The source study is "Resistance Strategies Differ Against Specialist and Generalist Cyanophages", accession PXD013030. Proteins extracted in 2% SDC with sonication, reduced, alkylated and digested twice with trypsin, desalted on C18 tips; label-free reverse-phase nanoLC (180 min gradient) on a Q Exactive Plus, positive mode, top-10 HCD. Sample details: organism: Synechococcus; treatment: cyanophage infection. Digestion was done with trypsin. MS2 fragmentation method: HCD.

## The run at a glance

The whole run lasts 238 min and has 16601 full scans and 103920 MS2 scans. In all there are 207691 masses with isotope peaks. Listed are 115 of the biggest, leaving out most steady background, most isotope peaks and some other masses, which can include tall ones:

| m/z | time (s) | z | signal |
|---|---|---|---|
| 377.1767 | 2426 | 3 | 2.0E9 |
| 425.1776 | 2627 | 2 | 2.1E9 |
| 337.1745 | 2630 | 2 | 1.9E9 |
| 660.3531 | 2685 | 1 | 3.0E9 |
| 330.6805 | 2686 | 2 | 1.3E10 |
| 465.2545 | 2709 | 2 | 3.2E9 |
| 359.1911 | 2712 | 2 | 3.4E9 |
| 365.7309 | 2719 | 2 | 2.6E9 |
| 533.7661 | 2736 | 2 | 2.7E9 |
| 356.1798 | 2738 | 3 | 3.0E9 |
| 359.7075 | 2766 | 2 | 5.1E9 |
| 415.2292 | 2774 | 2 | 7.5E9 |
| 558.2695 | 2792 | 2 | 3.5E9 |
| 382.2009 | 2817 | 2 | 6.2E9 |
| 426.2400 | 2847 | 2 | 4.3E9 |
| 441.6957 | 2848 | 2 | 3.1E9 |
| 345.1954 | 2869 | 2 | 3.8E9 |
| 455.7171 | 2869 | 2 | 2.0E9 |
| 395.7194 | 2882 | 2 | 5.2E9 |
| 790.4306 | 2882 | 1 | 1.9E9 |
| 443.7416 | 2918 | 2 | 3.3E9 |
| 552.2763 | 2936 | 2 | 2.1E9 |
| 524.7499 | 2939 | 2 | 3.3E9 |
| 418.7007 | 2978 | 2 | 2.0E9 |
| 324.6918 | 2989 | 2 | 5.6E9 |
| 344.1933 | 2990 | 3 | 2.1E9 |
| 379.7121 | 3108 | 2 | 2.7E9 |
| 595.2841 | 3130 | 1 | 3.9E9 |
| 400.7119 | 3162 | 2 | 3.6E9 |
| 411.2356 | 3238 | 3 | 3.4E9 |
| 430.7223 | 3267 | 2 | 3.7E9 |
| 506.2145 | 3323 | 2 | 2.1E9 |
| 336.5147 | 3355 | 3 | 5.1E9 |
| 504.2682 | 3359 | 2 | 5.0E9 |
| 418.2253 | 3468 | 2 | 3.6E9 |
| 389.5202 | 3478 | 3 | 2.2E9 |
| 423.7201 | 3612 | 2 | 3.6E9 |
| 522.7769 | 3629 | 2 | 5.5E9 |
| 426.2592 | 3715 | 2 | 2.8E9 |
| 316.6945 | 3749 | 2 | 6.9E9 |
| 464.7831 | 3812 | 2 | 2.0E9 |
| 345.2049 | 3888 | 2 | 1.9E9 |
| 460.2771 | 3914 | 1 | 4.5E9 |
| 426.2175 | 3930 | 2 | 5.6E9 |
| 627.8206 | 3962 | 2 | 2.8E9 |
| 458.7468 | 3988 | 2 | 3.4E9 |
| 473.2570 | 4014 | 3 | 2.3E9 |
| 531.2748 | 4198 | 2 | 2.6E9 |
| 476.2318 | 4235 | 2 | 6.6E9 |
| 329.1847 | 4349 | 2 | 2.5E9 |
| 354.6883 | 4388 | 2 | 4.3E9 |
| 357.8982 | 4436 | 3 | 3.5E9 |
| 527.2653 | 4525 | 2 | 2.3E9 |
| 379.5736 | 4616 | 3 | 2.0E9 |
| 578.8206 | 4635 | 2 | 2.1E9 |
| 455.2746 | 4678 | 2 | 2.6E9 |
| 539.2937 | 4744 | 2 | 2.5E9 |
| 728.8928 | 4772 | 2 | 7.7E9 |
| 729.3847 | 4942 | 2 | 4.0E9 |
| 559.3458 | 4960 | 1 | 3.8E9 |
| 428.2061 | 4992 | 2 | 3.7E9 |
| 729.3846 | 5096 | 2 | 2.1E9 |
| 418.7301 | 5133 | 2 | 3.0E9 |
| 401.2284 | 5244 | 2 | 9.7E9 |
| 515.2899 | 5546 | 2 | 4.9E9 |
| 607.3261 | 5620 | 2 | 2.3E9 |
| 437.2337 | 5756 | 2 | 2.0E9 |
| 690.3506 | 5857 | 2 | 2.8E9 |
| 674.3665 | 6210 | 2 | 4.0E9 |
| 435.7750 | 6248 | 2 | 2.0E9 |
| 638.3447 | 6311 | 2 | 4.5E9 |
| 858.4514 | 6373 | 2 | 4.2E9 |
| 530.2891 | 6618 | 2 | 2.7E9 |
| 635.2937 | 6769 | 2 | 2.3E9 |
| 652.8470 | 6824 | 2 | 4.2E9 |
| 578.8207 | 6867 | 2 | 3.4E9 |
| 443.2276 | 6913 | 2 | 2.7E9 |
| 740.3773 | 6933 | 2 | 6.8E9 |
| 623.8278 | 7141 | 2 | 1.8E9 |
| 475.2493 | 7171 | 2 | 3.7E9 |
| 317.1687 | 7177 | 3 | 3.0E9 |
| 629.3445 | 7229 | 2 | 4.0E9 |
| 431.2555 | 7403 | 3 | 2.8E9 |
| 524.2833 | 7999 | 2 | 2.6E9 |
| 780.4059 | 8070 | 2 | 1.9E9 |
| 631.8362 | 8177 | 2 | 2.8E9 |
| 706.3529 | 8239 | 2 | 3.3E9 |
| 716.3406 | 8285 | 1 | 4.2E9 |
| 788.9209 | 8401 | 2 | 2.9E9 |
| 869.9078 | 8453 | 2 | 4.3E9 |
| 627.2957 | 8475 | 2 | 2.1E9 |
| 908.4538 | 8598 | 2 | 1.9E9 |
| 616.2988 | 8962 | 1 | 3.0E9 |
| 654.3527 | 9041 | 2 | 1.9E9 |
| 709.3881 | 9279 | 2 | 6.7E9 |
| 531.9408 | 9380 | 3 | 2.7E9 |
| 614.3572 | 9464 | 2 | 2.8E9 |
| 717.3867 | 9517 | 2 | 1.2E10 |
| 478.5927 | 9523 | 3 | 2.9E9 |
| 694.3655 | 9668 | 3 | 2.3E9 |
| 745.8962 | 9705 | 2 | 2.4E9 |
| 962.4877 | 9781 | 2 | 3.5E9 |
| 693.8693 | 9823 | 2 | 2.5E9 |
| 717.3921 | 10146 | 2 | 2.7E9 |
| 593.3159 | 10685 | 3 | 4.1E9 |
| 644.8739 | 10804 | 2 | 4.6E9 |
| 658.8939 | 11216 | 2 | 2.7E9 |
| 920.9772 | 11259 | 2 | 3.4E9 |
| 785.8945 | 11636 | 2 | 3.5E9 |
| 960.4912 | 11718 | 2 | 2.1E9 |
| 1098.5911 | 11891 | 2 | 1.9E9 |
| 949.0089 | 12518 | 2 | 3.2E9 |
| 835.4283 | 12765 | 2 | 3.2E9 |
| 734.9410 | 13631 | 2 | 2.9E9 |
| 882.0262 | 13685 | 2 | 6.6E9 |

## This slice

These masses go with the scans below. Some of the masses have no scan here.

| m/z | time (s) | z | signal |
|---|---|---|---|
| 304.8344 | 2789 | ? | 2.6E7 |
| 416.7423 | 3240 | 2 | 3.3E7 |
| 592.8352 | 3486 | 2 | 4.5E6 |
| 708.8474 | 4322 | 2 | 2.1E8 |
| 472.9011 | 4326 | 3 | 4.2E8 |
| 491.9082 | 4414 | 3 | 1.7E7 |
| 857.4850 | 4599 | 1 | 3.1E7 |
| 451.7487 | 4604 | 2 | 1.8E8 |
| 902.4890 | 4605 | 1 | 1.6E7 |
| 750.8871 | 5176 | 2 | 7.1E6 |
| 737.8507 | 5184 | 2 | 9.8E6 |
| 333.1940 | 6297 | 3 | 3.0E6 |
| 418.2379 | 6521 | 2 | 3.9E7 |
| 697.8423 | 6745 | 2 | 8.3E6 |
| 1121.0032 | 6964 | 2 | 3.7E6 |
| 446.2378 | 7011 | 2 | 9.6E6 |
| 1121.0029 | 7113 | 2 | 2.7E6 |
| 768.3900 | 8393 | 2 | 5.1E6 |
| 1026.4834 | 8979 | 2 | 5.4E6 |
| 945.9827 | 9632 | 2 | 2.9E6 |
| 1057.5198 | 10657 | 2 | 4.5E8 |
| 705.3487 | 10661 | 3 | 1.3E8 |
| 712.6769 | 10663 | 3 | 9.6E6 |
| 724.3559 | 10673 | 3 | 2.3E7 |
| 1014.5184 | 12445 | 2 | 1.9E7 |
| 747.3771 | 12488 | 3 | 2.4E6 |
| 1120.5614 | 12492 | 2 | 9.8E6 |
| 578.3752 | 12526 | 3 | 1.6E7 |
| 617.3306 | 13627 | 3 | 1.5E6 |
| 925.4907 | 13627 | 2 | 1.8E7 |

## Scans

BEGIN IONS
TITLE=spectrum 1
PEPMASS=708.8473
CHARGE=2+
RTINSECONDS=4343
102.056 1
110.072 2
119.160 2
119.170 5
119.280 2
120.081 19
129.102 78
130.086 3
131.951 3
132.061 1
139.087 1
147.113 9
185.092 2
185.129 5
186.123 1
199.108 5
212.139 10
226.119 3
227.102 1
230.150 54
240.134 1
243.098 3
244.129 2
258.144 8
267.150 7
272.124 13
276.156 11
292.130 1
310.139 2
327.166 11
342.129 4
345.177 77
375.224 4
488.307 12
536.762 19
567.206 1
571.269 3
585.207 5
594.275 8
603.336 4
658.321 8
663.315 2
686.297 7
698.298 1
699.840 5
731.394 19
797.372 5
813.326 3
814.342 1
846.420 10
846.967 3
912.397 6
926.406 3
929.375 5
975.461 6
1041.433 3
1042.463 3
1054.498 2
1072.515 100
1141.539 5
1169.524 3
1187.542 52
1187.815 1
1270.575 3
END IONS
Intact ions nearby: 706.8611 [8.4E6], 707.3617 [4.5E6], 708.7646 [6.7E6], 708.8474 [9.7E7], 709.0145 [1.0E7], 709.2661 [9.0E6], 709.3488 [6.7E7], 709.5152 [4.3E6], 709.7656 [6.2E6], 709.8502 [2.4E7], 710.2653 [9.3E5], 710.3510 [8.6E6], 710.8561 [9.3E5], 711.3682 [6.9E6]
Fragment ions:
y1 147.113
y2 276.156
y3 375.224
y4 488.307
y5 603.336
y7 731.394
y8 846.420
y9 975.461
y10 1072.515
y10(2+) 536.762
y11 1187.542
y11(2+) 594.275
y12(2+) 658.321
b2 230.150
b3 345.177
b5 571.269
b6 686.297
b9 929.375
b10 1042.463
b11 1141.539
b12 1270.575
y1-H2O 129.102
y1-NH3 130.086
y2-H2O 258.144
y10-H2O 1054.498
y11-H2O 1169.524
b2-H2O 212.139
b3-H2O 327.166
precursor-H2O(2+) 699.840
internal PE-CO 199.108
internal PE 227.102
internal KD 244.129
internal DPE 342.129
immonium E 102.056
First choice: TKDPEDGADLVEK, probability 99%

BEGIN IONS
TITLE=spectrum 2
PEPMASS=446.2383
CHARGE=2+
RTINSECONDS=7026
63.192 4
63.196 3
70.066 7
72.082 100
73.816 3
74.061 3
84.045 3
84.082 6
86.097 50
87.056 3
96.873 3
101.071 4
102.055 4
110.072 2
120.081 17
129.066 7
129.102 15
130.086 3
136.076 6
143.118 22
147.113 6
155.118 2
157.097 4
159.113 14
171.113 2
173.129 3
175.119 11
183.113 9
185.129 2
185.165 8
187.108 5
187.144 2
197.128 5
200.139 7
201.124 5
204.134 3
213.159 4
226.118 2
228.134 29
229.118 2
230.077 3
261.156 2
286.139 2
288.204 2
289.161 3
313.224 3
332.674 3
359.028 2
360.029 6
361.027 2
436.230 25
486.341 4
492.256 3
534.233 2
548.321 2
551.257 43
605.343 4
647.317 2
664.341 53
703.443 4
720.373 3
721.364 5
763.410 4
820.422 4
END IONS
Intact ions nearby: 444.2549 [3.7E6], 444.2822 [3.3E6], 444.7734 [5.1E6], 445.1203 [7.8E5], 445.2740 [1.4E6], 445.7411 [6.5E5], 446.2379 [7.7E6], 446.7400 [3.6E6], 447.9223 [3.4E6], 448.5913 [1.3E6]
Fragment ions:
y1 175.119
y2 289.161
y3 436.230
y4 551.257
y5 664.341
y5(2+) 332.674
y6 763.410
b2 129.066
b3 228.134
y4-NH3 534.233
y5-NH3 647.317
a2 101.071
a3 200.139
internal GV-CO 129.102
internal GV 157.097
internal VL-CO 185.165
internal LD-CO 201.124
internal VL 213.159
internal LD 229.118
immonium V 72.082
immonium L/I 86.097
immonium N 87.056
immonium F 120.081
First choice: AGVLDFNR, probability 99%

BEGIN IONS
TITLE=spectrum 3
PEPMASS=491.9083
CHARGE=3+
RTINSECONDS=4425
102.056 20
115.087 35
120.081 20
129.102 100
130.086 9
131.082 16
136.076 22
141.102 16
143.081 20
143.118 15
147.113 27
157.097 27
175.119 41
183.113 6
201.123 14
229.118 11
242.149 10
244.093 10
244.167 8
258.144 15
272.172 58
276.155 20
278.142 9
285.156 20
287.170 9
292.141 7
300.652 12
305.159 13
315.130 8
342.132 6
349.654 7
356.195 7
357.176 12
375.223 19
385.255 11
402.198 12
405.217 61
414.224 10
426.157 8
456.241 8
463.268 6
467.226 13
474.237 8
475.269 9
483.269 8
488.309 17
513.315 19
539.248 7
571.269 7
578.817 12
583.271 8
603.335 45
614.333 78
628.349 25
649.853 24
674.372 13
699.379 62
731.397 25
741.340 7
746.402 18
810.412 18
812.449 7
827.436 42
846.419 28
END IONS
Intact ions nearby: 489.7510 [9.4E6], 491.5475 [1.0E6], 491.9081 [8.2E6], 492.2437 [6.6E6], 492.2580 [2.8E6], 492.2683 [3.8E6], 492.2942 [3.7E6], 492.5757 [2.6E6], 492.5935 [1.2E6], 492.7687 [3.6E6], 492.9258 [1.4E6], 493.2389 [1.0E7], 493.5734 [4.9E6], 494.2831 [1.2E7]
Fragment ions:
y1 147.113
y2 276.155
y3 375.223
y4 488.309
y5 603.335
y6 674.372
y7 731.397
y8 846.419
b2 287.170
b3 402.198
y1-H2O 129.102
y1-NH3 130.086
y2-H2O 258.144
a1 131.082
internal DGA 244.093
internal DPE 342.132
internal GADL 357.176
immonium E 102.056
First choice: (+57.02)-TKDPEDGADLVEK, probability 40%; TK(+57.02)DPEDGADLVEK, probability 35%
These differ only in where the modification sits.

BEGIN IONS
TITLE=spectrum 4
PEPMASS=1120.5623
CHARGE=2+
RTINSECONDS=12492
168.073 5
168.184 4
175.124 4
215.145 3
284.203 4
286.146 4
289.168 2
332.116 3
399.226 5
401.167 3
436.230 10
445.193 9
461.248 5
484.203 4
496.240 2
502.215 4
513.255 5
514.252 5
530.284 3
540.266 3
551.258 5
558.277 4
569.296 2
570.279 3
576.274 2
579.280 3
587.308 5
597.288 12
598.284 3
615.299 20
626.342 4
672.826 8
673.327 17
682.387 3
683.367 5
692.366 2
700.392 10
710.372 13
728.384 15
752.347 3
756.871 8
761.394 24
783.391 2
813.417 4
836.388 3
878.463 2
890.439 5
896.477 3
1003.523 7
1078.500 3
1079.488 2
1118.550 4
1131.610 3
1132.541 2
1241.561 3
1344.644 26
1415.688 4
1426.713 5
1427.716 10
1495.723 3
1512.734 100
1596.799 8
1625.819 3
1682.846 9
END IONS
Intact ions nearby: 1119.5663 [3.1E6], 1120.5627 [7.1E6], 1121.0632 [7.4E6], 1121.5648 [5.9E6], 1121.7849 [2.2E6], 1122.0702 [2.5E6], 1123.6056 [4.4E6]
Fragment ions:
y3 436.230
y4 551.258
y6 761.394
y7 890.439
y8 1003.523
y9 1118.550
y11 1344.644
y11(2+) 672.826
y12 1415.688
y13 1512.734
y13(2+) 756.871
y14 1625.819
y14(2+) 813.417
y15 1682.846
b4 445.193
b5 558.277
b6 615.299
b7 728.384
b9 896.477
b5-H2O 540.266
b6-H2O 597.288
b7-H2O 710.372
b9-H2O 878.463
a5 530.284
a6 587.308
a7 700.392
internal DLGL 399.226
internal DDLG 401.167
First choice: LTDDLGLPAPEDLEPIDFNR, probability 99%

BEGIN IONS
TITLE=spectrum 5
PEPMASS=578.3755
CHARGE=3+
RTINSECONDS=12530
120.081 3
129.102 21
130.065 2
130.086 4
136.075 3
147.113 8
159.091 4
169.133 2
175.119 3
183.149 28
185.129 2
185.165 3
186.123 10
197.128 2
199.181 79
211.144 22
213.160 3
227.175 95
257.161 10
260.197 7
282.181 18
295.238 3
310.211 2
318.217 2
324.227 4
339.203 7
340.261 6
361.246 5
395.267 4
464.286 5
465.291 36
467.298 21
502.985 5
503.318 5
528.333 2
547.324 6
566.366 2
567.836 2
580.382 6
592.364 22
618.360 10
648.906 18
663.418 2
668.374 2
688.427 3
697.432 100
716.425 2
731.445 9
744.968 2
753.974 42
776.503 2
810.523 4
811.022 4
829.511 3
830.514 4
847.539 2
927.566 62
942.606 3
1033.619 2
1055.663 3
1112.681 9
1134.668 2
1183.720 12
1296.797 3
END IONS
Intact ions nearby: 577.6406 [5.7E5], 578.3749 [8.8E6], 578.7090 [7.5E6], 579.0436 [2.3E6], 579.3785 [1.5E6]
Fragment ions:
y1 147.113
y2 260.197
y3 361.246
y4 547.324
y5 618.360
y6 731.445
y7 830.514
y8 927.566
y8(2+) 464.286
y9 1055.663
y9(2+) 528.333
y10 1112.681
y11 1183.720
y11(2+) 592.364
y12 1296.797
y12(2+) 648.906
y13(2+) 697.432
y13(3+) 465.291
y14(2+) 753.974
y14(3+) 502.985
y15(2+) 810.523
b2 227.175
b3 340.261
y1-H2O 129.102
y1-NH3 130.086
y13-H2O(2+) 688.427
y14-H2O(2+) 744.968
b8-NH3(2+) 395.267
a2 199.181
internal PV-CO 169.133
internal LP-CO 183.149
internal LA 185.129
internal VI-CO 185.165
internal GK 186.123
internal PV 197.128
internal LP 211.144
internal VI 213.160
internal AGK 257.161
internal PLA 282.181
internal PVI 310.211
internal LLP 324.227
internal PLAG 339.203
internal PLAGK 467.298
internal PVIAWT 668.374
immonium W 159.091
y14(3+) M+1 503.318
y15(2+) M+1 811.022
First choice: LLLPLAGKPVIAWTLK, probability 99%

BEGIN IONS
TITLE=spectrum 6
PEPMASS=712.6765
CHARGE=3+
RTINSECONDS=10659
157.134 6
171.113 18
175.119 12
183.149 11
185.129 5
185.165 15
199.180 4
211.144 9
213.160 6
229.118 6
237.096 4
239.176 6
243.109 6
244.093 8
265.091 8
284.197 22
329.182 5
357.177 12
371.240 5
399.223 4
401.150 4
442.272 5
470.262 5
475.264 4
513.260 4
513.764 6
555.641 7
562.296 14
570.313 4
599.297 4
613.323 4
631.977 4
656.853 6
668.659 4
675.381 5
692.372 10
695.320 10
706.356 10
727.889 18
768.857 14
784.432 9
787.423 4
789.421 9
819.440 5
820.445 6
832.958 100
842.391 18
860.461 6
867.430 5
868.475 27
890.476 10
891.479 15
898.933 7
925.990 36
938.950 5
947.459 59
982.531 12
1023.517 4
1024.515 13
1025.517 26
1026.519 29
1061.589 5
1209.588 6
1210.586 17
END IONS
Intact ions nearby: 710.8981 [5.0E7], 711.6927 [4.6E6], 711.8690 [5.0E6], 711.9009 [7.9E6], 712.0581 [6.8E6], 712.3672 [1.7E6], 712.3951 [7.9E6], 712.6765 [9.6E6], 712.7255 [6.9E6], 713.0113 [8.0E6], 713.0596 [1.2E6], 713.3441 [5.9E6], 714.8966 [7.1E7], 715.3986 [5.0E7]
Fragment ions:
y1 175.119
y4 475.264
y5 562.296
y6 675.381
y7 789.421
y8 860.461
y9 1023.517
y13(2+) 695.320
y14(2+) 768.857
y15(2+) 842.391
y16(2+) 898.933
y17(2+) 947.459
y17(3+) 631.977
b3 243.109
y17-NH3(2+) 938.950
internal LSQ 329.182
First choice: GGQPLFFGEGTYANLSQTAR with a sodium ion in place of a proton (+21.982 Da) (unlocalised), probability 90%

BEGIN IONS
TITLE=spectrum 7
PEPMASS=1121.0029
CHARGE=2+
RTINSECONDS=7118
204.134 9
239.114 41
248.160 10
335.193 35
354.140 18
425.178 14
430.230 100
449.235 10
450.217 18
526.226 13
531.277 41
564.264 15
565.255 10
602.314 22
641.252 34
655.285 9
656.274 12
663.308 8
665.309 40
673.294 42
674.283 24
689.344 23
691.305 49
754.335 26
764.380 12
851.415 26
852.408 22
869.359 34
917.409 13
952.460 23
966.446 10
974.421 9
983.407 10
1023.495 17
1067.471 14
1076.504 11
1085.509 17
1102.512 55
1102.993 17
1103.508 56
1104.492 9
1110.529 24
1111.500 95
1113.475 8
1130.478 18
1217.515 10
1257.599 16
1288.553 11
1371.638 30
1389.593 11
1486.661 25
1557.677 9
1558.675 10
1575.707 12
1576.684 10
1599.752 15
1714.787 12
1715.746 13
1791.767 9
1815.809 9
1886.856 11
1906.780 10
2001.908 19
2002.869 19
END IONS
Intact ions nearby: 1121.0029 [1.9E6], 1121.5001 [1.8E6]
Fragment ions:
y2 248.160
y3 335.193
y4 449.235
y8 852.408
y19 2002.869
b2 239.114
b3 354.140
b4 425.178
b5 526.226
b6 641.252
b7 754.335
b8 869.359
b9 983.407
b10 1130.478
b11 1217.515
b12 1288.553
b13 1389.593
First choice: HTDATDIDNFSATSTTNNSTK, probability 75%

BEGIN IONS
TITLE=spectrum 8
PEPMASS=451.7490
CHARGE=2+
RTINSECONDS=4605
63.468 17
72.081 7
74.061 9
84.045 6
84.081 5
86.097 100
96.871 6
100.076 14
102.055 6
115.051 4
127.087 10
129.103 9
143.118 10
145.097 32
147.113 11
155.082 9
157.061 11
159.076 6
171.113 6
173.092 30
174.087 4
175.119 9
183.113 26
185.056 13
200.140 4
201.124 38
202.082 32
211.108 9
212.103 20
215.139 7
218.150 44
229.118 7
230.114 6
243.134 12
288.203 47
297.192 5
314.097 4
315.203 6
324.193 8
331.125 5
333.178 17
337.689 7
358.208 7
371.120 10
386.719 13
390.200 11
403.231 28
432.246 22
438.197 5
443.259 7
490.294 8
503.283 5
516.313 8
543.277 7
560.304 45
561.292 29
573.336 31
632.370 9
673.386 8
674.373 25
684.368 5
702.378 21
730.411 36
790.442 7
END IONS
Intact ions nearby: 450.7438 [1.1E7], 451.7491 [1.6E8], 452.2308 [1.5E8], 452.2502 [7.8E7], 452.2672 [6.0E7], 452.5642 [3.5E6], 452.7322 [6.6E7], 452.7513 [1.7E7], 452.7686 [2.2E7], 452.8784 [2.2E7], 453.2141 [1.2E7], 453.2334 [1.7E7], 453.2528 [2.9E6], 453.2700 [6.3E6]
Fragment ions:
y1 147.113
y2 218.150
y3 333.178
y4 432.246
y5 561.292
y6 674.373
y6(2+) 337.689
b2 229.118
y1-H2O 129.103
y2-H2O 200.140
y5-H2O 543.277
b2-H2O 211.108
b3-H2O 324.193
a1 102.055
a2 201.124
immonium V 72.081
immonium E-H2O 84.045
immonium K-NH3 84.081
immonium L/I 86.097
First choice: EVLEVDAK, probability 90%
Probable co-eluting peptide: SNEGIDLR (2+, m/z 452.23): y1 175.119, b2 202.082, y2 288.203, b3 331.125, y3 403.231, y4 516.313, y5 573.336, y6 702.378

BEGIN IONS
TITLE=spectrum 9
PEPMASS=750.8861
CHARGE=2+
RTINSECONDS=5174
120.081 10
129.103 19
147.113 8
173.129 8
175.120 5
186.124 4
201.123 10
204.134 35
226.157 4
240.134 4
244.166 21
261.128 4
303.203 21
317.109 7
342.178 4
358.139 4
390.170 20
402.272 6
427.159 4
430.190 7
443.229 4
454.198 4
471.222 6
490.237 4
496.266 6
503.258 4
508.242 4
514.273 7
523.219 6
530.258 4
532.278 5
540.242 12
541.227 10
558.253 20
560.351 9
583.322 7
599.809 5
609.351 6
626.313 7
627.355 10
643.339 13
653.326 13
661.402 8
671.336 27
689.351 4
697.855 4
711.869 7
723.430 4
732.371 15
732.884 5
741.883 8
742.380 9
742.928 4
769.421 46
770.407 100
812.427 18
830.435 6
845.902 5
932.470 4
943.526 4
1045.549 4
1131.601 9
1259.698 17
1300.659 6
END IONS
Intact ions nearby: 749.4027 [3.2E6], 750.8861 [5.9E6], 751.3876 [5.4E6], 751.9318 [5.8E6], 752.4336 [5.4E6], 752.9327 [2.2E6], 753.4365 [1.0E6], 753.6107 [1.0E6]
Fragment ions: no assignments
First choice: no confident match

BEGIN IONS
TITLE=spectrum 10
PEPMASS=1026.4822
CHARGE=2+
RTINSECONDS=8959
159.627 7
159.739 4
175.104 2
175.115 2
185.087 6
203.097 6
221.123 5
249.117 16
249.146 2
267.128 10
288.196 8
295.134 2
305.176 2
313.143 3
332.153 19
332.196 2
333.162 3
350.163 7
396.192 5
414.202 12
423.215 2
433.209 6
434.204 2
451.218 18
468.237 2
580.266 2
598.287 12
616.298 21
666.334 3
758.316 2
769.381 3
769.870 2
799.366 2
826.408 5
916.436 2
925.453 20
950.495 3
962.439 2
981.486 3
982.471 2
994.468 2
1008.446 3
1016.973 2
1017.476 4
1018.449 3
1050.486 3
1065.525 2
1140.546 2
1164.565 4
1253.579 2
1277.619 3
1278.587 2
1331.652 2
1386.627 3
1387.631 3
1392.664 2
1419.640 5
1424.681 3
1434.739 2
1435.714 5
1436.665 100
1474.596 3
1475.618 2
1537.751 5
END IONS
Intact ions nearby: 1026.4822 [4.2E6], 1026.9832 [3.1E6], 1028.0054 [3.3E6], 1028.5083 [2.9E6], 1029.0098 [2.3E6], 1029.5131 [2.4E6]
Fragment ions:
y3 305.176
y4 468.237
y11 1277.619
y13 1537.751
y13(2+) 769.381
y14(2+) 826.408
y16(2+) 925.453
b11 1253.579
y4-NH3 451.218
y16-H2O(2+) 916.436
precursor-H2O(2+) 1017.476
First choice: SDPTNPYHDLIETTYGTK, probability 90%

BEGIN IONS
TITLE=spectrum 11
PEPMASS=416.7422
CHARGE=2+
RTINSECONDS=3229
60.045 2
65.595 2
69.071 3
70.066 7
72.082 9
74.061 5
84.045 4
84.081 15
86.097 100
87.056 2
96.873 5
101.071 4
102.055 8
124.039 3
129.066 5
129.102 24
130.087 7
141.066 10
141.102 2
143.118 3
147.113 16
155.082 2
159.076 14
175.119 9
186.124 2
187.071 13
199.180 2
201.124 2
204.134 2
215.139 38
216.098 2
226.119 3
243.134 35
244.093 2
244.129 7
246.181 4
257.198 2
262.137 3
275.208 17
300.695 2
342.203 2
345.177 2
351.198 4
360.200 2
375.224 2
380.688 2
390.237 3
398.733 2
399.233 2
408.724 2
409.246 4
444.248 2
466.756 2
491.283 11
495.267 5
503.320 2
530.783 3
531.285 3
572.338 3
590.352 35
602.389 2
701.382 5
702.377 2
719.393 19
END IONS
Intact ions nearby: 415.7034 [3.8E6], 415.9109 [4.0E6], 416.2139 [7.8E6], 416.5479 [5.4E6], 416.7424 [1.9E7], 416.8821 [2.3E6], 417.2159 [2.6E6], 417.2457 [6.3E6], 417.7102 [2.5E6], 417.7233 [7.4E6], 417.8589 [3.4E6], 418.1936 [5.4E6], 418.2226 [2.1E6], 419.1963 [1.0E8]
Fragment ions:
y1 147.113
y2 275.208
y3 390.237
y4 491.283
y5 590.352
y6 719.393
y6(2+) 360.200
b2 243.134
b3 342.203
y1-H2O 129.102
y1-NH3 130.087
y2-H2O 257.198
y5-H2O 572.338
y6-H2O 701.382
y6-H2O(2+) 351.198
a2 215.139
internal VT 201.124
internal DK 244.129
internal TDK 345.177
internal VTDK 444.248
immonium V 72.082
immonium T 74.061
immonium E-H2O 84.045
immonium K-NH3 84.081
immonium L/I 86.097
immonium E 102.055
First choice: IEVTDKK, probability 99%

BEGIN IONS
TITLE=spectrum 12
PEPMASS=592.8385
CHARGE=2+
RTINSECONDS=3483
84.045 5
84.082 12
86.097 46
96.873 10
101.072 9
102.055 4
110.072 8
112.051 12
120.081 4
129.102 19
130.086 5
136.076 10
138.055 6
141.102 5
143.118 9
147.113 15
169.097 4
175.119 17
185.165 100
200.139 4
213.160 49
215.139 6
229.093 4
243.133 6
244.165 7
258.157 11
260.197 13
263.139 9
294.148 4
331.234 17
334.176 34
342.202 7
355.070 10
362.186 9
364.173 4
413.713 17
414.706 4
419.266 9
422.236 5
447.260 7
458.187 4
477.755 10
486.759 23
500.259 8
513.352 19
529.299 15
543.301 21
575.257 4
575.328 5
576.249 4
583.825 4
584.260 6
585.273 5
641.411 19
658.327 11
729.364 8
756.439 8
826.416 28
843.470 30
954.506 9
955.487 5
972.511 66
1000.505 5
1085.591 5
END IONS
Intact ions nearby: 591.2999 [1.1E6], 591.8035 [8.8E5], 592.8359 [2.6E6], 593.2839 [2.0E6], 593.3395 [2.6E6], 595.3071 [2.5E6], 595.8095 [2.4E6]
Fragment ions:
y1 147.113
y4 513.352
y5 641.411
y6 756.439
y7 843.470
y7(2+) 422.236
y8 972.511
y8(2+) 486.759
y9 1085.591
y9(2+) 543.301
b2 213.160
b3 342.202
y1-H2O 129.102
y1-NH3 130.086
y8-H2O 954.506
y8-NH3 955.487
y8-H2O(2+) 477.755
a2 185.165
precursor-H2O(2+) 583.825
internal IE-CO 215.139
internal IE 243.133
immonium E-H2O 84.045
immonium K-NH3 84.082
immonium L/I 86.097
immonium Q 101.072
immonium E 102.055
First choice: VIESDQPLRK, probability 99%

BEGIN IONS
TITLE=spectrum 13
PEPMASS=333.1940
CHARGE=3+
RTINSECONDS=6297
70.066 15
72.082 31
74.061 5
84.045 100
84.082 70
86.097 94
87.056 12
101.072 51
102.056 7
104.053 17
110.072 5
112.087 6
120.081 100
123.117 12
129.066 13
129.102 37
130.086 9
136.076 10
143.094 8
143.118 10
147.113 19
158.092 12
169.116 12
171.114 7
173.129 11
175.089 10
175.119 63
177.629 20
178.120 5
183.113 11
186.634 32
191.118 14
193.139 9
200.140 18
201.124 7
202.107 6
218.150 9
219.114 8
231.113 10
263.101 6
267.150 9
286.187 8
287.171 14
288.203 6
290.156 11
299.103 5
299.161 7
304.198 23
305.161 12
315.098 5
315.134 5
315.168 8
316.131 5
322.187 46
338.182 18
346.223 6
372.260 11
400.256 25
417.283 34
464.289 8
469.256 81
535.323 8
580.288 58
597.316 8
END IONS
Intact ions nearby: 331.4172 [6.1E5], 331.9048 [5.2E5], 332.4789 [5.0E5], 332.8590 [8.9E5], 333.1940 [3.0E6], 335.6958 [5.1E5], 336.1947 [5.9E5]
Fragment ions: no assignments
First choice: unassigned

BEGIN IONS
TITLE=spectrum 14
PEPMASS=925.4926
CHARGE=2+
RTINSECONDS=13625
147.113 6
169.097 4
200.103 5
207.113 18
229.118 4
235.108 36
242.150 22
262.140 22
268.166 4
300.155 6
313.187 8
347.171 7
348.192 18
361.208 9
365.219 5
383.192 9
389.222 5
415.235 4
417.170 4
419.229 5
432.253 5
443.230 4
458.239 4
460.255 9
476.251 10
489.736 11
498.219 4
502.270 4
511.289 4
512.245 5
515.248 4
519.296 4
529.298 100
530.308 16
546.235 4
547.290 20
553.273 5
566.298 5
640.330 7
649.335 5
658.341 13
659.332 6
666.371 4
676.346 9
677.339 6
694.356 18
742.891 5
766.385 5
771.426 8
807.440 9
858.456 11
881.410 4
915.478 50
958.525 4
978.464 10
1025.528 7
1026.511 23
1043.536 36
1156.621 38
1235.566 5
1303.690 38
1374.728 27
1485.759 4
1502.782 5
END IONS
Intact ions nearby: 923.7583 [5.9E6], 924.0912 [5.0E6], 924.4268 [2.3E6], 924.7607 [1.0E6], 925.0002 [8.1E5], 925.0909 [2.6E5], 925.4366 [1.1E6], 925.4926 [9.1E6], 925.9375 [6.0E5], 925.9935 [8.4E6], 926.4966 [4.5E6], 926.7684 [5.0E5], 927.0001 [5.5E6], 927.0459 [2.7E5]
Fragment ions:
y1 147.113
y2 262.140
y3 361.208
y5 529.298
y6 658.341
y7 771.426
y8 858.456
y9 915.478
y9(2+) 458.239
y10 1043.536
y11 1156.621
y12 1303.690
y13 1374.728
y14 1502.782
b2 235.108
b3 348.192
b4 476.251
b5 547.290
b6 694.356
b7 807.440
y5-H2O 511.289
y6-H2O 640.330
y10-H2O 1025.528
y10-NH3 1026.511
y14-NH3 1485.759
y14-H2O(2+) 742.891
b6-H2O 676.346
a2 207.113
a5 519.296
internal PA 169.097
internal QA 200.103
internal LQ 242.150
internal PAV 268.166
internal LQA 313.187
internal QAF 347.171
internal PAVD 383.192
internal FLQA 460.255
First choice: SFLQAFIQGSLEPAVDK, probability 99%

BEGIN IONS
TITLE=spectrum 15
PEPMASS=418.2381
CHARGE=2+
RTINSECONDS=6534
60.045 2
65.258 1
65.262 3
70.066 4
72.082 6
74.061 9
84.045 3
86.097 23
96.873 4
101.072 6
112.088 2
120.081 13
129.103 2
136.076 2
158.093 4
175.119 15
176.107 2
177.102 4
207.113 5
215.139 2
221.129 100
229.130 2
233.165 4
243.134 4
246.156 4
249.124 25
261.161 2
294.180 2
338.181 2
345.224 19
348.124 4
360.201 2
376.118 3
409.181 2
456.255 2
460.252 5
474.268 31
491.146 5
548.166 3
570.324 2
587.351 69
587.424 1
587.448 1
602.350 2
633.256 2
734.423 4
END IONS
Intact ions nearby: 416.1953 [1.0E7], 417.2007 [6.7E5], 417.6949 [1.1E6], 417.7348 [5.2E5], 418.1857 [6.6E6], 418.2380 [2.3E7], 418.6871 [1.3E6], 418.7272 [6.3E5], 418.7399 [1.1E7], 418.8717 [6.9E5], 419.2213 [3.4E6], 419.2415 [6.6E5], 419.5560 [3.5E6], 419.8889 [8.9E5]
Fragment ions:
y1 175.119
y2 246.156
y3 345.224
y4 474.268
y5 587.351
y5(2+) 294.180
y6 734.423
b2 249.124
y1-NH3 158.093
y2-NH3 229.130
y4-H2O 456.255
y5-NH3 570.324
a1 74.061
a2 221.129
internal LE-CO 215.139
internal FL-CO 233.165
internal LE 243.134
internal FL 261.161
immonium V 72.082
immonium E-H2O 84.045
immonium L/I 86.097
immonium R-NH3 112.088
immonium F 120.081
First choice: TFLEVAR, probability 99%

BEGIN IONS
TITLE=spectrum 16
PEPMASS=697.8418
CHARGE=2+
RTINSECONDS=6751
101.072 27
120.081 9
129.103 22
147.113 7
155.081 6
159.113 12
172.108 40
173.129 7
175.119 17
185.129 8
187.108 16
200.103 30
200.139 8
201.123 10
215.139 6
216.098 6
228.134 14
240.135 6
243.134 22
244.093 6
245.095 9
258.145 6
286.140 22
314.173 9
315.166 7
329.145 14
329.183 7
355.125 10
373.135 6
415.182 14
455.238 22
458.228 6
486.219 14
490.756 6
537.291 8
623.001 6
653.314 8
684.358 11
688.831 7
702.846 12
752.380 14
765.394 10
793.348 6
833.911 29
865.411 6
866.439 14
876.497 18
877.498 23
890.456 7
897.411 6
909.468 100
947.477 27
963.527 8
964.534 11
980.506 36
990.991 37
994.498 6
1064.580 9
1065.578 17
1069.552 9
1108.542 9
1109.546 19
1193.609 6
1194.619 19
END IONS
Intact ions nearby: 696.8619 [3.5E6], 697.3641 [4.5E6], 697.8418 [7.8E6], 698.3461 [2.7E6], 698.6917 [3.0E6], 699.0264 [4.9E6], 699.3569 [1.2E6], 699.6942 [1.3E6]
Fragment ions:
y1 147.113
y5 537.291
y6 684.358
y8 909.468
y8(2+) 455.238
y9 980.506
y9(2+) 490.756
y10 1109.546
b3 286.140
b4 415.182
b5 486.219
y1-H2O 129.103
a3 258.145
a5 458.228
internal LEA 314.173
immonium Q 101.072
immonium F 120.081
First choice: GDLEAPQFSTTTK, probability 99%

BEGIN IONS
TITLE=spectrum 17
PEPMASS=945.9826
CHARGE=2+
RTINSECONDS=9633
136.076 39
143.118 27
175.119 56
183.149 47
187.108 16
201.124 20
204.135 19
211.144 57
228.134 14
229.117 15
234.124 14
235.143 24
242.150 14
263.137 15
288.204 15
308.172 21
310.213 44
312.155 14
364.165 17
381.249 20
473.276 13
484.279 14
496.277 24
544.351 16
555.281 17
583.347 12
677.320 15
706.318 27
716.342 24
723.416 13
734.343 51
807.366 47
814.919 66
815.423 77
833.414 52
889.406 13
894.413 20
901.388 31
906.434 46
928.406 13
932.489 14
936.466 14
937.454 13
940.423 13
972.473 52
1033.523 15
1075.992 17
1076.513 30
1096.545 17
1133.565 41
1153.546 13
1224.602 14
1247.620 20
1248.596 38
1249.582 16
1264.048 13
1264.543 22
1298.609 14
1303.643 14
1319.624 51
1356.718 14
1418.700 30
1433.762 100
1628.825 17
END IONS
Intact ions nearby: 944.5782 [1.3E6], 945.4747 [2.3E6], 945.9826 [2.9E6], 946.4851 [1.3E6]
Fragment ions: no assignments
First choice: unidentified

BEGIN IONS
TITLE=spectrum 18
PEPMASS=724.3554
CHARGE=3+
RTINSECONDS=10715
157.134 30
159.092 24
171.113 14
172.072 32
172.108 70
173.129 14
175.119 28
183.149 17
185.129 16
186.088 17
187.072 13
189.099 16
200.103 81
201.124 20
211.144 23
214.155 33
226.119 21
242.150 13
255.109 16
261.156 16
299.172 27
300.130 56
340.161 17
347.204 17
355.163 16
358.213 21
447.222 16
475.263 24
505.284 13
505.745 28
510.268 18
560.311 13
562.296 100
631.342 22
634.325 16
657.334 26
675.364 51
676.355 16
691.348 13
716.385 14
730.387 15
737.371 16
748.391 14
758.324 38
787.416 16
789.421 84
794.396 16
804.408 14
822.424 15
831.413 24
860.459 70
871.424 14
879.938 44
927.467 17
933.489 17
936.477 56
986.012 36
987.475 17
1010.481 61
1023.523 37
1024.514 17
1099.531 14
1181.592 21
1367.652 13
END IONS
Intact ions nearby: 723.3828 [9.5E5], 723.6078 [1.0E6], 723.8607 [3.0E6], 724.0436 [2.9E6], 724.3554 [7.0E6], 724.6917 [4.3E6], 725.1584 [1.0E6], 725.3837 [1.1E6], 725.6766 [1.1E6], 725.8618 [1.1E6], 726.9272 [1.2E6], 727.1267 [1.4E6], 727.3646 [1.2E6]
Against scan 6, this peptide measures about 35.04 Da heavier. Recurring here: that scan's y1, y4, y5, y7, y8 and y9.
Fragment ions:
y1 175.119
y3 347.204
y4 475.263
y5 562.296
y7 789.421
y8 860.459
y9 1023.523
y11 1181.592
y13 1367.652
y17(2+) 936.477
b2 172.072
b3 300.130
b5 510.268
b6 657.334
b7 804.408
y17-H2O(2+) 927.467
internal ANL 299.172
internal PLF 358.213
internal PLFF 505.284
internal PLFFGE 691.348
First choice: (+57.02)-GGQPLFFGEGTYANLSQTAR, probability 70%

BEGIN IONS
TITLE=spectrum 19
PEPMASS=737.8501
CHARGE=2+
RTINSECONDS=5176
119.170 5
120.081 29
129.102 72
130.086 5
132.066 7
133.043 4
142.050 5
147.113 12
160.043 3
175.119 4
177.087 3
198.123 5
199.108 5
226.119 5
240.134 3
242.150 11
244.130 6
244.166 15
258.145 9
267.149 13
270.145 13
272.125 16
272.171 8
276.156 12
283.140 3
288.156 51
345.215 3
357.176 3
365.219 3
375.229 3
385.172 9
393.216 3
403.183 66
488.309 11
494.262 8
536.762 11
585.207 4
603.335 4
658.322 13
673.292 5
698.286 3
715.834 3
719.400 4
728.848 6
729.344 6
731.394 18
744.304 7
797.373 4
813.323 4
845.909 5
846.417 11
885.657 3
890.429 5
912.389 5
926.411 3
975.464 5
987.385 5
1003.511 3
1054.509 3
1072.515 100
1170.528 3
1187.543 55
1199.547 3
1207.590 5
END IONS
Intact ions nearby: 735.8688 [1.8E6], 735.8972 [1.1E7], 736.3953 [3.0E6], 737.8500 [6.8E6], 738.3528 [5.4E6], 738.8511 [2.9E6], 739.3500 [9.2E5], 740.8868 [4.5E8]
Fragment ions:
y1 147.113
y2 276.156
y4 488.309
y5 603.335
y7 731.394
y8 846.417
y9 975.464
y10 1072.515
y10(2+) 536.762
y11 1187.543
b2 288.156
b3 403.183
b6 744.304
b9 987.385
b11 1199.547
y1-H2O 129.102
y1-NH3 130.086
y2-H2O 258.145
y10-H2O 1054.509
b2-H2O 270.145
b3-H2O 385.172
precursor-H2O(2+) 728.848
internal GADL 357.176
precursor-H2O(2+) M+1 729.344
First choice: TK(+58.01)DPEDGADLVEK, probability 35%; (+58.01)-TKDPEDGADLVEK, probability 5%
These differ only in where the modification sits.

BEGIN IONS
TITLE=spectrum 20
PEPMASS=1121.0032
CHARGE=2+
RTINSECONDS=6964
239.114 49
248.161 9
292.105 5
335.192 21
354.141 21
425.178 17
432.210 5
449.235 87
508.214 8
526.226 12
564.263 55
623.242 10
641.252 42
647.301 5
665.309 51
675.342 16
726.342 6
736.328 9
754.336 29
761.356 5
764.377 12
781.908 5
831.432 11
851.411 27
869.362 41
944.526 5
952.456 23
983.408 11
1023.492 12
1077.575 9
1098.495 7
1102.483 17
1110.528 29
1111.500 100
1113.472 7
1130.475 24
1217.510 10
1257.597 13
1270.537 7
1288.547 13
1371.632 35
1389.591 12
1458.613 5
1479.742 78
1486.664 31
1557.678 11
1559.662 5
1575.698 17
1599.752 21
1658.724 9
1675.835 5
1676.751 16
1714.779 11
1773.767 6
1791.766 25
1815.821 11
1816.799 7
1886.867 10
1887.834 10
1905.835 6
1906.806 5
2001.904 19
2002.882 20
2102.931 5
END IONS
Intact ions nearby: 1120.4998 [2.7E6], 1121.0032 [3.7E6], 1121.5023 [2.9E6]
Fragment ions:
y2 248.161
y3 335.192
y4 449.235
y19 2002.882
b2 239.114
b3 354.141
b4 425.178
b5 526.226
b6 641.252
b7 754.336
b8 869.362
b9 983.408
b10 1130.475
b11 1217.510
b12 1288.547
b13 1389.591
b18 1906.806
y4-NH3 432.210
y6-NH3 647.301
b5-H2O 508.214
b6-H2O 623.242
b7-H2O 736.328
b12-H2O 1270.537
b14-H2O 1458.613
b15-H2O 1559.662
a7 726.342
a10 1102.483
First choice: HTDATDIDNFSATSTTNNSTK, probability 75%

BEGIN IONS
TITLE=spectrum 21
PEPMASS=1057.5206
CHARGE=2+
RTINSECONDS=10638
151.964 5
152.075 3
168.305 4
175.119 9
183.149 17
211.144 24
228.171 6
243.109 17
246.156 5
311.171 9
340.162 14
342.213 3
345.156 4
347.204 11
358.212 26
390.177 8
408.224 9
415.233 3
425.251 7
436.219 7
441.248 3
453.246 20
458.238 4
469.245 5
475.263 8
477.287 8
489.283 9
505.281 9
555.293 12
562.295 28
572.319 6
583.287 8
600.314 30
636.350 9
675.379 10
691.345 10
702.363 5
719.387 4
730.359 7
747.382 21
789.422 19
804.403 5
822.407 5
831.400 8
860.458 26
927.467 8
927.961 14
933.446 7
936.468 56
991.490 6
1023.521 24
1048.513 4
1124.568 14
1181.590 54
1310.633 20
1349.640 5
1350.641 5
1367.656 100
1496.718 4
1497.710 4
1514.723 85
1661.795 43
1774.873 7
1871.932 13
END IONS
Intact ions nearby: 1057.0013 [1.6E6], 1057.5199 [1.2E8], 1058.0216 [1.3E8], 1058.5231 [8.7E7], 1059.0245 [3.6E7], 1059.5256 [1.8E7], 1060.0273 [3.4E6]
Compared with scan 6, this peptide measures about 21.98 Da lighter. The peaks in common include that scan's b3, y1, y4, y5, y6, y7, y8 and y9. Shifted by that mass, divided by the ion's charge: scan 6's y15(2+) to 831.400, y17(2+) to 936.468.
Fragment ions:
y1 175.119
y2 246.156
y3 347.204
y4 475.263
y5 562.295
y6 675.379
y7 789.422
y8 860.458
y9 1023.521
y10 1124.568
y11 1181.590
y12 1310.633
y13 1367.656
y14 1514.723
y15 1661.795
y15(2+) 831.400
y16 1774.873
y17 1871.932
y17(2+) 936.468
b3 243.109
b4 340.162
b5 453.246
b6 600.314
b7 747.382
b8 804.403
b9 933.446
y4-NH3 458.238
y13-H2O 1349.640
y14-H2O 1496.718
y17-H2O(2+) 927.467
y17-NH3(2+) 927.961
y18-H2O(2+) 991.490
b5-NH3 436.219
b6-NH3 583.287
b7-NH3 730.359
a5 425.251
a6 572.319
a7 719.387
precursor-H2O(2+) 1048.513
internal PL-CO 183.149
internal PL 211.144
internal PLF 358.212
internal PLFF 505.281
internal PLFFGE 691.345
y13-H2O M+1 1350.641
y14-H2O M+1 1497.710
First choice: GGQPLFFGEGTYANLSQTAR, probability 99%

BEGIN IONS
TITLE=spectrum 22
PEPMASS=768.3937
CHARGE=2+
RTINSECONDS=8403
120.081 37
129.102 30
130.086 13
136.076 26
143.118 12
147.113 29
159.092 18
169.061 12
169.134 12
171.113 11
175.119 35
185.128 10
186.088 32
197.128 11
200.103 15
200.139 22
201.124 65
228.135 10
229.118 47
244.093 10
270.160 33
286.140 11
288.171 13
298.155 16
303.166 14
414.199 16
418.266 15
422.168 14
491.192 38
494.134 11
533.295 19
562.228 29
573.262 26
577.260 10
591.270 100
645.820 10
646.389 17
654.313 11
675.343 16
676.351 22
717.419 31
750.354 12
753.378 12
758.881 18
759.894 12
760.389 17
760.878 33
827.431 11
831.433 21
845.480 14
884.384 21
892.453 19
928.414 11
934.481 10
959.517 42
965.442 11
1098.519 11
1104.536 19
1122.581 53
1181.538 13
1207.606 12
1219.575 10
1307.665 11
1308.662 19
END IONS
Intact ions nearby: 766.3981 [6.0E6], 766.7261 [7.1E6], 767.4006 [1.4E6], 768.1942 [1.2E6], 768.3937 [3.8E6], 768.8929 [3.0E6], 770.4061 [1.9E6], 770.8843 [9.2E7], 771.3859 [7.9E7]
Fragment ions:
y1 147.113
y4 418.266
y5 533.295
y7 717.419
y8 845.480
y9 959.517
y10 1122.581
y12 1307.665
b2 229.118
b3 286.140
b4 414.199
b5 577.260
y1-H2O 129.102
y1-NH3 130.086
y12-NH3(2+) 645.820
a2 201.124
immonium Y 136.076
First choice: DLGQYNQALDATVK, probability 99%

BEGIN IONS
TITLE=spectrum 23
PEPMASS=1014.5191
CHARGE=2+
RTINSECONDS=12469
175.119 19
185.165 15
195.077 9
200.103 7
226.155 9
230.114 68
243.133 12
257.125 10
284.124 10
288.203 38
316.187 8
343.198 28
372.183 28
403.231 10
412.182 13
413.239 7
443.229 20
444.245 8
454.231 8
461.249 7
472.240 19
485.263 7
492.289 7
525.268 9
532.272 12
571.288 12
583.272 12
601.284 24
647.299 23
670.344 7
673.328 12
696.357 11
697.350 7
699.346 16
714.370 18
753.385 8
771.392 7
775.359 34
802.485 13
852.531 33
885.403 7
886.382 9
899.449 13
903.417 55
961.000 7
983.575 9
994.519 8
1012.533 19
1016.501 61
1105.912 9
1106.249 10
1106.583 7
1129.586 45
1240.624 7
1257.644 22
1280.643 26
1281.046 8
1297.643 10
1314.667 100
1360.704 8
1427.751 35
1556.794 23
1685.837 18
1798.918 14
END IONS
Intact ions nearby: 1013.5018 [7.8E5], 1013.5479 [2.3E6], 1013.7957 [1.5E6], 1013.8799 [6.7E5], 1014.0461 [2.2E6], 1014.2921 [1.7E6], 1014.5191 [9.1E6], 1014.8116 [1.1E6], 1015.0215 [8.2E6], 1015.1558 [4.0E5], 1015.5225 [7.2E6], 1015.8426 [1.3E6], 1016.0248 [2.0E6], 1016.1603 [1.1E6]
Fragment ions:
y1 175.119
y2 288.203
y3 403.231
y4 532.272
y5 647.299
y6 775.359
y7 903.417
y8 1016.501
y9 1129.586
y10 1257.644
y11 1314.667
y12 1427.751
y13 1556.794
y14 1685.837
y15 1798.918
b2 230.114
b3 343.198
b4 472.240
b5 601.284
b6 714.370
b7 771.392
b8 899.449
b9 1012.533
y7-H2O 885.403
y10-NH3 1240.624
y11-NH3 1297.643
b4-H2O 454.231
b5-H2O 583.272
b6-H2O 696.357
b7-H2O 753.385
b9-H2O 994.519
a4 444.245
internal LE 243.133
internal QQ 257.125
internal LEEL 485.263
First choice: TQLEELGQLLQQDEDLR, probability 99%

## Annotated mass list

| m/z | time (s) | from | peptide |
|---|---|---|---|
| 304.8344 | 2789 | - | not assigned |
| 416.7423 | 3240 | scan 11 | IEVTDKK |
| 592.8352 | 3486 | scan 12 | VIESDQPLRK |
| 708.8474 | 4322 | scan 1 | TKDPEDGADLVEK |
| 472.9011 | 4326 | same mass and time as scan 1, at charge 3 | TKDPEDGADLVEK |
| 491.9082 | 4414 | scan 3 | (+57.02)-TKDPEDGADLVEK (only a guess) |
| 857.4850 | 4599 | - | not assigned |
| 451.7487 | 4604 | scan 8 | EVLEVDAK |
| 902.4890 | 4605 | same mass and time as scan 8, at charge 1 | EVLEVDAK |
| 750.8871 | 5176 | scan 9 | not assigned |
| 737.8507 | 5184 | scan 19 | TK(+58.01)DPEDGADLVEK (only a guess) |
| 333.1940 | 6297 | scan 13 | not assigned |
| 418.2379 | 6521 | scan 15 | TFLEVAR |
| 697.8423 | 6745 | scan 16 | GDLEAPQFSTTTK |
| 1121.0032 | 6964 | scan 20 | HTDATDIDNFSATSTTNNSTK (uncertain) |
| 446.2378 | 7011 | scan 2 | AGVLDFNR |
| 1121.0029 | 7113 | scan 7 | HTDATDIDNFSATSTTNNSTK (uncertain) |
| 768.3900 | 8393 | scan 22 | DLGQYNQALDATVK |
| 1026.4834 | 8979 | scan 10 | SDPTNPYHDLIETTYGTK |
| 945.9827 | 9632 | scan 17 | not assigned |
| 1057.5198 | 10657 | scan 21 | GGQPLFFGEGTYANLSQTAR |
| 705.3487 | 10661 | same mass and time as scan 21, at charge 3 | GGQPLFFGEGTYANLSQTAR |
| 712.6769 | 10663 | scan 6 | GGQPLFFGEGTYANLSQTAR + a sodium ion in place of a proton (+21.982 Da) (site open) |
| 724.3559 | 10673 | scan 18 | (+57.02)-GGQPLFFGEGTYANLSQTAR (uncertain) |
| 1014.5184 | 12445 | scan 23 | TQLEELGQLLQQDEDLR |
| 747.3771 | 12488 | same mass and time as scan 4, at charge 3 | LTDDLGLPAPEDLEPIDFNR |
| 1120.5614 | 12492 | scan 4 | LTDDLGLPAPEDLEPIDFNR |
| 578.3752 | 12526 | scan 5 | LLLPLAGKPVIAWTLK |
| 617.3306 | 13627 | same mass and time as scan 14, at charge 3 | SFLQAFIQGSLEPAVDK |
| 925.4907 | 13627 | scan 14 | SFLQAFIQGSLEPAVDK |